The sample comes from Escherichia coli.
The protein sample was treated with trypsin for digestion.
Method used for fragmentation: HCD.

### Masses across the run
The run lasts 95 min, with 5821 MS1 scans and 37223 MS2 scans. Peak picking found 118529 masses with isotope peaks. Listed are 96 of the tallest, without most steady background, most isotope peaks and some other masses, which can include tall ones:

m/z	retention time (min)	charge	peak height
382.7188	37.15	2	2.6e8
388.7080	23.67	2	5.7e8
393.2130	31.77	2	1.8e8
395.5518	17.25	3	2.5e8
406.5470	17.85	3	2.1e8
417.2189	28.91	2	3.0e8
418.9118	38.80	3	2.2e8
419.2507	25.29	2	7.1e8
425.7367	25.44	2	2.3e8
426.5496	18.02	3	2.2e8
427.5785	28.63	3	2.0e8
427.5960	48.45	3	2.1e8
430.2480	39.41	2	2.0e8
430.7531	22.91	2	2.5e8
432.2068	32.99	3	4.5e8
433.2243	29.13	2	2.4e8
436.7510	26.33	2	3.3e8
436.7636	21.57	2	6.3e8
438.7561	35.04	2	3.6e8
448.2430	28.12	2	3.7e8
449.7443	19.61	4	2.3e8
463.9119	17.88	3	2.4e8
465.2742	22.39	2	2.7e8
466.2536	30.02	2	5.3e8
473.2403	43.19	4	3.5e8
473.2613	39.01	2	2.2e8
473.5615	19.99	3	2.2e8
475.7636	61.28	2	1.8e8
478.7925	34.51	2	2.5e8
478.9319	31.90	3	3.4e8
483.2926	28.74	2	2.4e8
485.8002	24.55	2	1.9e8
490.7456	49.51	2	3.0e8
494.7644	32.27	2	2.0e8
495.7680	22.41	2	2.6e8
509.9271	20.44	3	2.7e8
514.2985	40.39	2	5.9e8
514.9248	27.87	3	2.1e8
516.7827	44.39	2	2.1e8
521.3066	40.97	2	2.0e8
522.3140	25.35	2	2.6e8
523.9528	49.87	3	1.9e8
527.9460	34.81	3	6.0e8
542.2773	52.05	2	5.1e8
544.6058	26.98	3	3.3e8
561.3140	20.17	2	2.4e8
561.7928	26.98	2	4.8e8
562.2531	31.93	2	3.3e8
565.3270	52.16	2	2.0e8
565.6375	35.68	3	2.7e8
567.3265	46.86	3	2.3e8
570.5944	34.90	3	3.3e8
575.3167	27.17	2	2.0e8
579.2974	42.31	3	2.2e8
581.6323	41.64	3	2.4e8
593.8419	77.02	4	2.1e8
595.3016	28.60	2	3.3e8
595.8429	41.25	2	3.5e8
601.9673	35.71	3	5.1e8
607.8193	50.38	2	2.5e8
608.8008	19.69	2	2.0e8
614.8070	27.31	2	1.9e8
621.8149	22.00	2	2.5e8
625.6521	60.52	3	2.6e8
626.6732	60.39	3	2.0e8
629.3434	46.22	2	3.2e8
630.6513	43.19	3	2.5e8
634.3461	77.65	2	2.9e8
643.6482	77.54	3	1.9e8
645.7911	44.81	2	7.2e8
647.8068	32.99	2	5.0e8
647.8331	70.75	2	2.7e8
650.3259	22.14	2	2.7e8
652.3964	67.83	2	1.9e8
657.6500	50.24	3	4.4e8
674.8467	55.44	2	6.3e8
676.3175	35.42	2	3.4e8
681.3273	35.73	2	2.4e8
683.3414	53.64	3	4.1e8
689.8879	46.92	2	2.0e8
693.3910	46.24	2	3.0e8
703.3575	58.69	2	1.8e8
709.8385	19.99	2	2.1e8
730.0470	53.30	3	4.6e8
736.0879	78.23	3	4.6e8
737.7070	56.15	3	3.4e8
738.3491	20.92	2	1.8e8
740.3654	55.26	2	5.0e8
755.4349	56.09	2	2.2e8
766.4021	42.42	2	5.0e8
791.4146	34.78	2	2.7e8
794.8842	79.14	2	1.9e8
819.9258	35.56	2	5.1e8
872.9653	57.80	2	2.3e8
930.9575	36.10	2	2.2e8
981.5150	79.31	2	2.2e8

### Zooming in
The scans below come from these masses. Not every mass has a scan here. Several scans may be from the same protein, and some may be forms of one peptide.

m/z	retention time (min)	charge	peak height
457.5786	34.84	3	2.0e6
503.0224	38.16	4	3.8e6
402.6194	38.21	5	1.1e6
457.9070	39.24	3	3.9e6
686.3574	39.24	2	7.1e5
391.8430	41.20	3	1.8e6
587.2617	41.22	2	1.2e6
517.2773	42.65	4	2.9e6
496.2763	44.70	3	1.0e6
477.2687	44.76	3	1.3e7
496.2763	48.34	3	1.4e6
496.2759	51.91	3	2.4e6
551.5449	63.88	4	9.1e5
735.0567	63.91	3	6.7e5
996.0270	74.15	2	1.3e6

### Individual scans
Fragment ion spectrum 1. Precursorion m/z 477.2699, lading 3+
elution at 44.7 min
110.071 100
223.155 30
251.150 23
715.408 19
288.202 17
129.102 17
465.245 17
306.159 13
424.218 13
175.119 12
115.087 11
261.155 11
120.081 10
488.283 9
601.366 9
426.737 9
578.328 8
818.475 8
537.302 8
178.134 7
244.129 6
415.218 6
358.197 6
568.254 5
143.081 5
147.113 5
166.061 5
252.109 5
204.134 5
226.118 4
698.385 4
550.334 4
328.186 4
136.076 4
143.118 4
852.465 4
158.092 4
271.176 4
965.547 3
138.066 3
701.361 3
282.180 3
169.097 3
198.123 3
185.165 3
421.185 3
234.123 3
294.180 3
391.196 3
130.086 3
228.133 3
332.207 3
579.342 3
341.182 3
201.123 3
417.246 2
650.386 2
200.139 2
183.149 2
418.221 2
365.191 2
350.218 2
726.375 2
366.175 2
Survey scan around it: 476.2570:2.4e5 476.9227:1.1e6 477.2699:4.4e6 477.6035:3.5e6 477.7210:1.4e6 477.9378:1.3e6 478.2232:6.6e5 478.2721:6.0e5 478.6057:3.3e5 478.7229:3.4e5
Peptide: HIVDIHNLAELR [0.99]
Annotated peaks: 175.119: y1 | 288.202: y2 | 417.246: y3 | 488.283: y4 | 601.366: y5 | 715.408: y6 | 852.465: y7 | 426.737: y7++ | 965.547: y8 | 251.150: b2 | 350.218: b3 | 465.245: b4 | 578.328: b5 | 358.197: b6++ | 415.218: b7++ | 158.092: y1-NH3 | 271.176: y2-NH3 | 698.385: y6-NH3 | 418.221: y7-NH3++ | 332.207: b3-H2O | 223.155: a2 | 550.334: a5 | 200.139: internal-NL-CO | 228.133: internal-NL | 252.109: internal-HN | 328.186: internal-IVD | 365.191: internal-IHN | 366.175: internal-DIH | 110.071: imm H

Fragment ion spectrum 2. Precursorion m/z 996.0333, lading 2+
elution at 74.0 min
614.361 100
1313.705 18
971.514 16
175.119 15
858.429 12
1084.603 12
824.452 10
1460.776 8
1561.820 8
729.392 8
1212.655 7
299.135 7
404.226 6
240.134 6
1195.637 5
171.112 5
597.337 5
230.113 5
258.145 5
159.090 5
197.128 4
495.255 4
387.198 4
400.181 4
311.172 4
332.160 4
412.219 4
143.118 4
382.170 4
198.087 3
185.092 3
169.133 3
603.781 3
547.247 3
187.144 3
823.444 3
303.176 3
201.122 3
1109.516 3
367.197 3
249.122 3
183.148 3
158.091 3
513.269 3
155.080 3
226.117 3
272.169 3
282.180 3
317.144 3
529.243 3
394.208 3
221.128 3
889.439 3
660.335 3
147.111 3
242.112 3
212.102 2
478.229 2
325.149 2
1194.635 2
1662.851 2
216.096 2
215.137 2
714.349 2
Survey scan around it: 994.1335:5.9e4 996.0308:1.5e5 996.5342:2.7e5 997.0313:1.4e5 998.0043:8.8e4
Peptide: IGSATTFTQLIEDPITQR [0.90]
Annotated peaks: 175.119: y1 | 303.176: y2 | 404.226: y3 | 614.361: y5 | 729.392: y6 | 858.429: y7 | 971.514: y8 | 1084.603: y9 | 1212.655: y10 | 1313.705: y11 | 1460.776: y12 | 1561.820: y13 | 1662.851: y14 | 171.112: b2 | 258.145: b3 | 158.091: y1-NH3 | 387.198: y3-NH3 | 597.337: y5-NH3 | 1194.635: y10-H2O | 1195.637: y10-NH3 | 240.134: b3-H2O | 311.172: b4-H2O | 412.219: b5-H2O | 513.269: b6-H2O | 660.335: b7-H2O | 889.439: b9-H2O | 143.118: a2 | 187.144: internal-IT-CO | 197.128: internal-IT-H2O | 198.087: internal-GSA-H2O | 212.102: internal-TQ-H2O | 215.137: internal-IT | 216.096: internal-GSA | 221.128: internal-TF-CO | 230.113: internal-TQ | 249.122: internal-TF | 317.144: internal-GSAT | 478.229: internal-TFTQ

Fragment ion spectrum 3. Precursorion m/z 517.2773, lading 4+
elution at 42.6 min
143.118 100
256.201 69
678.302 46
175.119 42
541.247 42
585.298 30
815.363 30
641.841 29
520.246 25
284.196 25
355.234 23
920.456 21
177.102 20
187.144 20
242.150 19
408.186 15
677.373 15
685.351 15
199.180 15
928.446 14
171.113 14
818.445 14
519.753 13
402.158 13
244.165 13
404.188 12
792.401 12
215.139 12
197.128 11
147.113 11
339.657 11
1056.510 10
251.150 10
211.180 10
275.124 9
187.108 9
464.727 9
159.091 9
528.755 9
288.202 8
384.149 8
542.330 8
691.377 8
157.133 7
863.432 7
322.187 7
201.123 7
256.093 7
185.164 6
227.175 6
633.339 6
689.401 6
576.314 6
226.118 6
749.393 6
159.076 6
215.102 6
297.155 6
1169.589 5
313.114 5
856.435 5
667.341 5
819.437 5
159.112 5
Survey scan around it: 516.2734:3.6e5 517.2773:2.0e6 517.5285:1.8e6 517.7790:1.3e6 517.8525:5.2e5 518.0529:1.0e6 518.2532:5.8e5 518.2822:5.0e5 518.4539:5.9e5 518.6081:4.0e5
Peptide: [Carbamidomethyl]-LLAGGTDVLIQLHHHNDR [0.70]
Annotated peaks: 175.119: y1 | 404.188: y3 | 541.247: y4 | 678.302: y5 | 339.657: y5++ | 815.363: y6 | 408.186: y6++ | 928.446: y7 | 464.727: y7++ | 1056.510: y8 | 528.755: y8++ | 1169.589: y9 | 585.298: y9++ | 641.841: y10++ | 691.377: y11++ | 856.435: y15++ | 171.113: b1 | 284.196: b2 | 355.234: b3 | 685.351: b7 | 519.753: y8-H2O++ | 520.246: y8-NH3++ | 667.341: b7-H2O | 143.118: a1 | 256.201: a2 | 159.076: internal-GT | 187.108: internal-DV-CO | 199.180: internal-LI-CO | 215.102: internal-DV | 227.175: internal-LI | 242.150: internal-IQ | 251.150: internal-LH | 275.124: internal-HH

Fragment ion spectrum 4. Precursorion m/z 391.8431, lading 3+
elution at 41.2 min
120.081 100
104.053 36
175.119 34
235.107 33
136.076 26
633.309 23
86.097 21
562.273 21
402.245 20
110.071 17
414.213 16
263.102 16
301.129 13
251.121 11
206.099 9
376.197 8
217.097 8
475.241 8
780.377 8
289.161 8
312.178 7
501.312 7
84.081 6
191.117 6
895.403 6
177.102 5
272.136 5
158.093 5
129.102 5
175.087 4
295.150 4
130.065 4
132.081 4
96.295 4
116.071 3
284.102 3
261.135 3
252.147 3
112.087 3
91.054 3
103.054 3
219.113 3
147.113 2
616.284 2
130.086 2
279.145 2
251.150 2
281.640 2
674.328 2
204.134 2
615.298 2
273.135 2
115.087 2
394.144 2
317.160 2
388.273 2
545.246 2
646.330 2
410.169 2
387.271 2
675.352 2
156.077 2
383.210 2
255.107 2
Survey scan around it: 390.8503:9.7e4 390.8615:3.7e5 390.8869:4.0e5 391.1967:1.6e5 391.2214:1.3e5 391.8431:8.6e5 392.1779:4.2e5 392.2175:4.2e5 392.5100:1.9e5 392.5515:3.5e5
Peptide: MFDFASYHR [0.99]
Annotated peaks: 175.119: y1 | 312.178: y2 | 475.241: y3 | 562.273: y4 | 281.640: y4++ | 633.309: y5 | 317.160: y5++ | 780.377: y6 | 895.403: y7 | 394.144: b3 | 158.093: y1-NH3 | 295.150: y2-NH3 | 545.246: y4-NH3 | 615.298: y5-H2O | 616.284: y5-NH3 | 251.121: a2 | 191.117: internal-FA-CO | 219.113: internal-FA | 235.107: internal-FD-CO | 263.102: internal-FD | 410.169: internal-FDF | 104.053: imm M | 110.071: imm H | 112.087: imm R-NH3 | 120.081: imm F | 136.076: imm Y
Likely also present: YHLPYVLNR/3 at m/z 392.22, with 289.161: y2 | 301.129: b2 | 402.245: y3 | 414.213: b3 | 501.312: y4 | 674.328: b5

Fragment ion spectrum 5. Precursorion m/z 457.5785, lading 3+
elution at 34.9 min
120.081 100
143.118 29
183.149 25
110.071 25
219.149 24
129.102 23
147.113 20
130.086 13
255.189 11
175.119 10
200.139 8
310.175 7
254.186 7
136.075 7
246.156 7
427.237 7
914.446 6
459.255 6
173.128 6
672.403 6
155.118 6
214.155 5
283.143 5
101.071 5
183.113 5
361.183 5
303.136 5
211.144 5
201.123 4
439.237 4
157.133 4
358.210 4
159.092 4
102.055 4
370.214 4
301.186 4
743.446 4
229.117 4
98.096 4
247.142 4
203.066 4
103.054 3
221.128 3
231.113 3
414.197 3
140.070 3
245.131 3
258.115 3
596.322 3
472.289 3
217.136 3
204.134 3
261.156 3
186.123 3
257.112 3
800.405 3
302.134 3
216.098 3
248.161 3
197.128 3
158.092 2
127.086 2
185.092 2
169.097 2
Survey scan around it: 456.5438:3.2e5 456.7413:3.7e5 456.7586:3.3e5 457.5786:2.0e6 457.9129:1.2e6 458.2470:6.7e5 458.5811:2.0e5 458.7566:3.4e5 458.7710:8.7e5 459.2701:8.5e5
Peptide: FVPINGFHTGPGK [0.99]
Annotated peaks: 147.113: y1 | 204.134: y2 | 301.186: y3 | 358.210: y4 | 459.255: y5 | 800.405: y8 | 914.446: y9 | 247.142: b2 | 129.102: y1-H2O | 130.086: y1-NH3 | 186.123: y2-H2O | 221.128: y5-H2O++ | 219.149: a2 | 183.149: internal-PI-CO | 197.128: internal-VP | 211.144: internal-PI | 110.071: imm H | 120.081: imm F

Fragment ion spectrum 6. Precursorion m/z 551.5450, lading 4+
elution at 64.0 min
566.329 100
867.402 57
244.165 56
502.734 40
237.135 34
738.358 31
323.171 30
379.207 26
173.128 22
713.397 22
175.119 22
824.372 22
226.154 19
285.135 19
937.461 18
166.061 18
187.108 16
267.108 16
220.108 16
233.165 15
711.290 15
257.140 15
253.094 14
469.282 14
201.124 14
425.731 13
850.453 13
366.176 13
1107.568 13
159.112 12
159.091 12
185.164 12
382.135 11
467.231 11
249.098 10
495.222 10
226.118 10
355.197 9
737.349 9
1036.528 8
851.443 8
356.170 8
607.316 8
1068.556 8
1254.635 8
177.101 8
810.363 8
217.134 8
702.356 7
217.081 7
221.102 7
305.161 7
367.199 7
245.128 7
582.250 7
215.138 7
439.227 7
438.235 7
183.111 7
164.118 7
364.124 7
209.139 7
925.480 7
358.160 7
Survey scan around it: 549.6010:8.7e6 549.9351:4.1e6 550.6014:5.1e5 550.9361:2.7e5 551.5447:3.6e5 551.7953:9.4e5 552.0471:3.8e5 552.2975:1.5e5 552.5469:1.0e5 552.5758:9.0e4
Peptide: VSLEHDEILVAFHFPPQPK [0.99]
Annotated peaks: 244.165: y2 | 469.282: y4 | 566.329: y5 | 713.397: y6 | 850.453: y7 | 425.731: y7++ | 1068.556: y9 | 187.108: b2 | 810.363: b7 | 1036.528: b9 | 226.154: y2-H2O | 355.197: y3-NH3 | 159.112: a2 | 323.171: internal-PPQ | 356.170: internal-AFH | 358.160: internal-DEI | 364.124: internal-EHD-H2O | 382.135: internal-EHD | 495.222: internal-LEHD

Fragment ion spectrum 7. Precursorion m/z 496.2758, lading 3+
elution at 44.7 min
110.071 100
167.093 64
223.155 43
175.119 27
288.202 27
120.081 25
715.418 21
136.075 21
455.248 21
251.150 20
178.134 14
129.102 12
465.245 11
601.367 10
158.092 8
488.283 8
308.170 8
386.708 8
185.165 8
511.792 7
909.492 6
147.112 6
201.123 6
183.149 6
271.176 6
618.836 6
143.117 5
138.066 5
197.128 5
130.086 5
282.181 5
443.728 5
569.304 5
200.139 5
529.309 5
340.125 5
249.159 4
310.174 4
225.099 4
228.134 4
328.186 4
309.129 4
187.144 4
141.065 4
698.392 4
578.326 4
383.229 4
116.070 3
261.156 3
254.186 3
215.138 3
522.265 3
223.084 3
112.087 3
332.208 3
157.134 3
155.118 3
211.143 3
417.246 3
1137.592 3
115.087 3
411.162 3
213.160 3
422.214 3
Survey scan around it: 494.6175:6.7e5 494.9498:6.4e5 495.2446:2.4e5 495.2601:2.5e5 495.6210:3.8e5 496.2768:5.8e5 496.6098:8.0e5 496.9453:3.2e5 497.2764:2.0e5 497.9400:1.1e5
Relative to scan 1, the neutral mass is about 57.02 Da heavier. Shared peaks include that scan's b4, b5, y1, y2, y3, y4, y5 and y6. Moved by the same mass, divided by the ion's charge: that scan's b6++ to 386.708, b7++ to 443.728, y7 to 909.492, y7++ to 455.248.
Peptide: HIVDIH[Carbamidomethyl]NLAELR [0.90]
Annotated peaks: 175.119: y1 | 288.202: y2 | 417.246: y3 | 488.283: y4 | 601.367: y5 | 715.418: y6 | 909.492: y7 | 455.248: y7++ | 511.792: y8++ | 1137.592: y9 | 569.304: y9++ | 618.836: y10++ | 251.150: b2 | 465.245: b4 | 578.326: b5 | 386.708: b6++ | 443.728: b7++ | 158.092: y1-NH3 | 271.176: y2-NH3 | 698.392: y6-NH3 | 332.208: b3-H2O | 223.155: a2 | 185.165: internal-IV-CO | 200.139: internal-NL-CO | 213.160: internal-IV | 228.134: internal-NL | 308.170: internal-IH[Carbamidomethyl] | 309.129: internal-H[Carbamidomethyl]N | 328.186: internal-IVD | 422.214: internal-IH[Carbamidomethyl]N | 522.265: internal-VDIH[Carbamidomethyl] | 110.071: imm H | 112.087: imm R-NH3

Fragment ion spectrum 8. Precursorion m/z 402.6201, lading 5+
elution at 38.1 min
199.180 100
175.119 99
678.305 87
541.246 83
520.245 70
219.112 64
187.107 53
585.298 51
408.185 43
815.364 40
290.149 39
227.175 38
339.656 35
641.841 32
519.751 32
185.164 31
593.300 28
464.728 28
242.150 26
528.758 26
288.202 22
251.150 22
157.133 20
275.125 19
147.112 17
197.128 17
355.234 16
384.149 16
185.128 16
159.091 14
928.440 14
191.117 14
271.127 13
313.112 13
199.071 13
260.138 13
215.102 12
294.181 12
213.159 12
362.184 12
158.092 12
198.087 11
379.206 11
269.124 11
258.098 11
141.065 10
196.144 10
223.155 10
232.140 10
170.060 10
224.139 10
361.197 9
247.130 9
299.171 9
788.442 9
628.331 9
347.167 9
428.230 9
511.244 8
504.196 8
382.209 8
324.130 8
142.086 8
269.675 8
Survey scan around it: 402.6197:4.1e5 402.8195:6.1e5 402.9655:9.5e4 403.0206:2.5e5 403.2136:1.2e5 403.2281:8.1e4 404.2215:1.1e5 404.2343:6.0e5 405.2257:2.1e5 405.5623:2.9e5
Peptide: LLAGGTDVLIQLHHHNDR [0.99]
Annotated peaks: 175.119: y1 | 290.149: y2 | 541.246: y4 | 271.127: y4++ | 678.305: y5 | 339.656: y5++ | 815.364: y6 | 408.185: y6++ | 928.440: y7 | 464.728: y7++ | 528.758: y8++ | 585.298: y9++ | 641.841: y10++ | 428.230: y10+++ | 227.175: b2 | 355.234: b4 | 628.331: b7 | 158.092: y1-NH3 | 519.751: y8-H2O++ | 520.245: y8-NH3++ | 199.180: a2 | 157.133: internal-LA-CO | 185.128: internal-LA | 185.164: internal-VL-CO | 187.107: internal-DV-CO | 213.159: internal-VL | 215.102: internal-DV | 223.155: internal-LH-CO | 242.150: internal-IQ | 247.130: internal-HH-CO | 251.150: internal-LH | 275.125: internal-HH | 299.171: internal-LAGG | 379.206: internal-QLH | 504.196: internal-HHND

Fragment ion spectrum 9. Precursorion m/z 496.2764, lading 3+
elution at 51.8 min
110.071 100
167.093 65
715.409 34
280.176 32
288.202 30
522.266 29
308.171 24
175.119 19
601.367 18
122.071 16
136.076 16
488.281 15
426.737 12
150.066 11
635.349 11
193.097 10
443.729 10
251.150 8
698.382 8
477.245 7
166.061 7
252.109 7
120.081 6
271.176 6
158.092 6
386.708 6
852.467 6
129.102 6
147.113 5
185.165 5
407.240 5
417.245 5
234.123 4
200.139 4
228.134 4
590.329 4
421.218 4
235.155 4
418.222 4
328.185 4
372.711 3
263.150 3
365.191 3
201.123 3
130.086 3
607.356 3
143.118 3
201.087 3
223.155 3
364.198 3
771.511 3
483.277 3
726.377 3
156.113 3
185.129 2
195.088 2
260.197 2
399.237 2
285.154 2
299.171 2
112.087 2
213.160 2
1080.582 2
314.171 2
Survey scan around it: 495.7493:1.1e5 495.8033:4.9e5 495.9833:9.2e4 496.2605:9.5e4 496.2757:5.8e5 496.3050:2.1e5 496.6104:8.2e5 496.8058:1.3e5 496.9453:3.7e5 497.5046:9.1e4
Same precursor as scan 7, but 7 min later. A modification may sit on another residue here, which would move the fragments between the two sites. The peaks in common include that scan's b6++, b7++, y1, y2, y3, y4, y5 and y6.
Peptide: [Carbamidomethyl]-HIVDIHNLAELR [0.65] or H[Carbamidomethyl]IVDIHNLAELR [0.25]
Annotated peaks, assuming the first: 175.119: y1 | 288.202: y2 | 417.245: y3 | 488.281: y4 | 601.367: y5 | 715.409: y6 | 852.467: y7 | 426.737: y7++ | 483.277: y8++ | 1080.582: y9 | 590.329: y10++ | 195.088: b1 | 308.171: b2 | 407.240: b3 | 522.266: b4 | 635.349: b5 | 386.708: b6++ | 443.729: b7++ | 158.092: y1-NH3 | 271.176: y2-NH3 | 399.237: y3-H2O | 698.382: y6-NH3 | 418.222: y7-NH3++ | 167.093: a1 | 280.176: a2 | 607.356: a5 | 185.129: internal-LA | 185.165: internal-IV-CO | 200.139: internal-NL-CO | 201.087: internal-AE | 213.160: internal-IV | 223.155: internal-IH-CO | 228.134: internal-NL | 251.150: internal-IH | 252.109: internal-HN | 299.171: internal-NLA | 314.171: internal-LAE | 328.185: internal-IVD | 365.191: internal-IHN | 110.071: imm H | 112.087: imm R-NH3

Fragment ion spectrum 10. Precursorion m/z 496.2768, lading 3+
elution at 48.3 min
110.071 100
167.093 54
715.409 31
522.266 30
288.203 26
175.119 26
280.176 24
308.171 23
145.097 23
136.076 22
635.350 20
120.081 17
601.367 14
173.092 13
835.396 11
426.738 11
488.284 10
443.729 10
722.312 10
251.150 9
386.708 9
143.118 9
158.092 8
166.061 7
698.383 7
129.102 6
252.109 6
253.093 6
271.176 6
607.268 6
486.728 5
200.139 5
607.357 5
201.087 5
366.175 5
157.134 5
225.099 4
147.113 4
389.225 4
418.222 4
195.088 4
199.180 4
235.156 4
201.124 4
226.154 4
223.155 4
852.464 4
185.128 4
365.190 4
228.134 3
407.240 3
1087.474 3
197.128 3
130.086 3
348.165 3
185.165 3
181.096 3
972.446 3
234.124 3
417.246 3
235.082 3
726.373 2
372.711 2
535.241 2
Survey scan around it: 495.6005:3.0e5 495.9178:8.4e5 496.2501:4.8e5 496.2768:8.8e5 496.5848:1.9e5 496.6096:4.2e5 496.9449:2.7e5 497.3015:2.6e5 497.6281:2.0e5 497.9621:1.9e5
The same precursor as scan 7, but 4 min later. A modification may sit on another residue here, which would move the fragments between the two sites. The peaks in common include that scan's b6++, b7++, y1, y2, y3, y4, y5 and y6.
Peptide: [Carbamidomethyl]-HIVDIHNLAELR [0.65] or H[Carbamidomethyl]IVDIHNLAELR [0.20]
Annotated peaks, assuming the first: 175.119: y1 | 288.203: y2 | 417.246: y3 | 488.284: y4 | 601.367: y5 | 715.409: y6 | 852.464: y7 | 426.738: y7++ | 195.088: b1 | 308.171: b2 | 407.240: b3 | 522.266: b4 | 635.350: b5 | 386.708: b6++ | 443.729: b7++ | 158.092: y1-NH3 | 271.176: y2-NH3 | 698.383: y6-NH3 | 418.222: y7-NH3++ | 389.225: b3-H2O | 167.093: a1 | 280.176: a2 | 607.357: a5 | 157.134: internal-LA-CO | 173.092: internal-AE-CO | 185.128: internal-LA | 200.139: internal-NL-CO | 201.087: internal-AE | 223.155: internal-IH-CO | 228.134: internal-NL | 251.150: internal-IH | 252.109: internal-HN | 365.190: internal-IHN | 366.175: internal-DIH | 110.071: imm H

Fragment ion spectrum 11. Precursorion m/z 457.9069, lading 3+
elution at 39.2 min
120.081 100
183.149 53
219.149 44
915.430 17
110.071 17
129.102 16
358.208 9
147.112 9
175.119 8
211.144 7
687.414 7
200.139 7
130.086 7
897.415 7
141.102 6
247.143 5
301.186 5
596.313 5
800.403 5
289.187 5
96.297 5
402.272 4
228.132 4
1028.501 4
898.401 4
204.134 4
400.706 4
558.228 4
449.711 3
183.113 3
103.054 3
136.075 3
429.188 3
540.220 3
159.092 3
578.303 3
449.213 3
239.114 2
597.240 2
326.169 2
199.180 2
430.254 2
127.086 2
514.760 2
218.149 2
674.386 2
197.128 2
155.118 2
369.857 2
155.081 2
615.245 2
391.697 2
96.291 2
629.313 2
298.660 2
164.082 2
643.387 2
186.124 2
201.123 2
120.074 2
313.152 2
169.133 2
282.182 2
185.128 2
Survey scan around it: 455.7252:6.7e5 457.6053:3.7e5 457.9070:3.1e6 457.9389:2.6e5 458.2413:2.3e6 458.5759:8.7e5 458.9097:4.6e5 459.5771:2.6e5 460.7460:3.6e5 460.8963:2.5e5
Relative to scan 5, this peptide measures about 0.99 Da heavier. Shared peaks include that scan's b2, y1, y2, y3, y4 and y8. Shifted by that mass: that scan's y9 to 915.430.
Peptide: FVPIN[Deamidated]GFHTGPGK [0.99]
Annotated peaks: 147.112: y1 | 204.134: y2 | 301.186: y3 | 358.208: y4 | 596.313: y6 | 298.660: y6++ | 800.403: y8 | 400.706: y8++ | 915.430: y9 | 514.760: y10++ | 247.143: b2 | 129.102: y1-H2O | 130.086: y1-NH3 | 186.124: y2-H2O | 578.303: y6-H2O | 391.697: y8-H2O++ | 897.415: y9-H2O | 898.401: y9-NH3 | 449.213: y9-H2O++ | 219.149: a2 | 127.086: internal-GP-CO | 155.081: internal-GP | 169.133: internal-VP-CO | 183.149: internal-PI-CO | 197.128: internal-VP | 211.144: internal-PI | 239.114: internal-HT | 313.152: internal-TGPG | 326.169: internal-PIN[Deamidated] | 110.071: imm H | 120.081: imm F

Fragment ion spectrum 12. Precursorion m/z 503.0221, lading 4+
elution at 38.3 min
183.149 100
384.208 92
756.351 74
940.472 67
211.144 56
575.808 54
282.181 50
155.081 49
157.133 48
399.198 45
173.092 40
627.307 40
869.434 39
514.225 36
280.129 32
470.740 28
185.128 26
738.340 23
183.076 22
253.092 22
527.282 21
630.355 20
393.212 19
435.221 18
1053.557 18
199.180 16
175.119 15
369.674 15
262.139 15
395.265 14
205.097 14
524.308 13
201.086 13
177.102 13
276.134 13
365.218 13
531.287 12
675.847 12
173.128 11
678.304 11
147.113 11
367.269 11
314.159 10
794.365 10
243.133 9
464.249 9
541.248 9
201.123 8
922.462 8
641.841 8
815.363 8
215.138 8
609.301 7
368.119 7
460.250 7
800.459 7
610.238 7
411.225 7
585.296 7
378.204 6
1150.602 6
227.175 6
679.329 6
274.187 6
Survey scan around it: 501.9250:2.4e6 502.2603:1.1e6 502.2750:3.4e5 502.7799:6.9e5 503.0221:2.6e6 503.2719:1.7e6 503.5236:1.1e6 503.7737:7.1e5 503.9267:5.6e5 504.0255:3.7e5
The same neutral mass as scan 8, in a different charge state and at about the same time. The peaks in common include scan 8's b2, y1, y4, y5, y6, y9++ and y10++.
Peptide: LLAGGTDVLIQLHHHNDR [0.90]
Annotated peaks: 175.119: y1 | 541.248: y4 | 678.304: y5 | 815.363: y6 | 585.296: y9++ | 641.841: y10++ | 227.175: b2 | 199.180: a2

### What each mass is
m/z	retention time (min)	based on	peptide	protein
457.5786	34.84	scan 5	FVPINGFHTGPGK	xdhB
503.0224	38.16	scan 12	LLAGGTDVLIQLHHHNDR	xdhB
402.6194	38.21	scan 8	LLAGGTDVLIQLHHHNDR	xdhB
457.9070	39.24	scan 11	FVPIN[Deamidated]GFHTGPGK	xdhB
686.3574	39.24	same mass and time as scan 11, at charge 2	FVPIN[Deamidated]GFHTGPGK	xdhB
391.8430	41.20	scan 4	MFDFASYHR	xdhB
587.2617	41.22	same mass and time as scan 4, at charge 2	MFDFASYHR	xdhB
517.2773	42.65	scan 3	[Carbamidomethyl]-LLAGGTDVLIQLHHHNDR (uncertain)	xdhB, if the peptide is right
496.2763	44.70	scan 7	HIVDIH[Carbamidomethyl]NLAELR	xdhB
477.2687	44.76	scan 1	HIVDIHNLAELR	xdhB
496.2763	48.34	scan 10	[Carbamidomethyl]-HIVDIHNLAELR (site uncertain)	xdhB
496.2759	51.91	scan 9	[Carbamidomethyl]-HIVDIHNLAELR (site uncertain)	xdhB
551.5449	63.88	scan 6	VSLEHDEILVAFHFPPQPK	xdhB
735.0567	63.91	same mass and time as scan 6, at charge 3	VSLEHDEILVAFHFPPQPK	xdhB
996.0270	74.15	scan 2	IGSATTFTQLIEDPITQR	xdhB

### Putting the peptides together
- Scans 1, 2, 4, 5, 6, 7, 8, 9, 10, 11 and 12: 6 peptides of Putative xanthine dehydrogenase FAD-binding subunit XdhB (xdhB, Q46800). These scans cover residues 1-9, 28-45, 48-59, 71-88 and 145-176 of its 292 residues. Scan 3 may belong here too.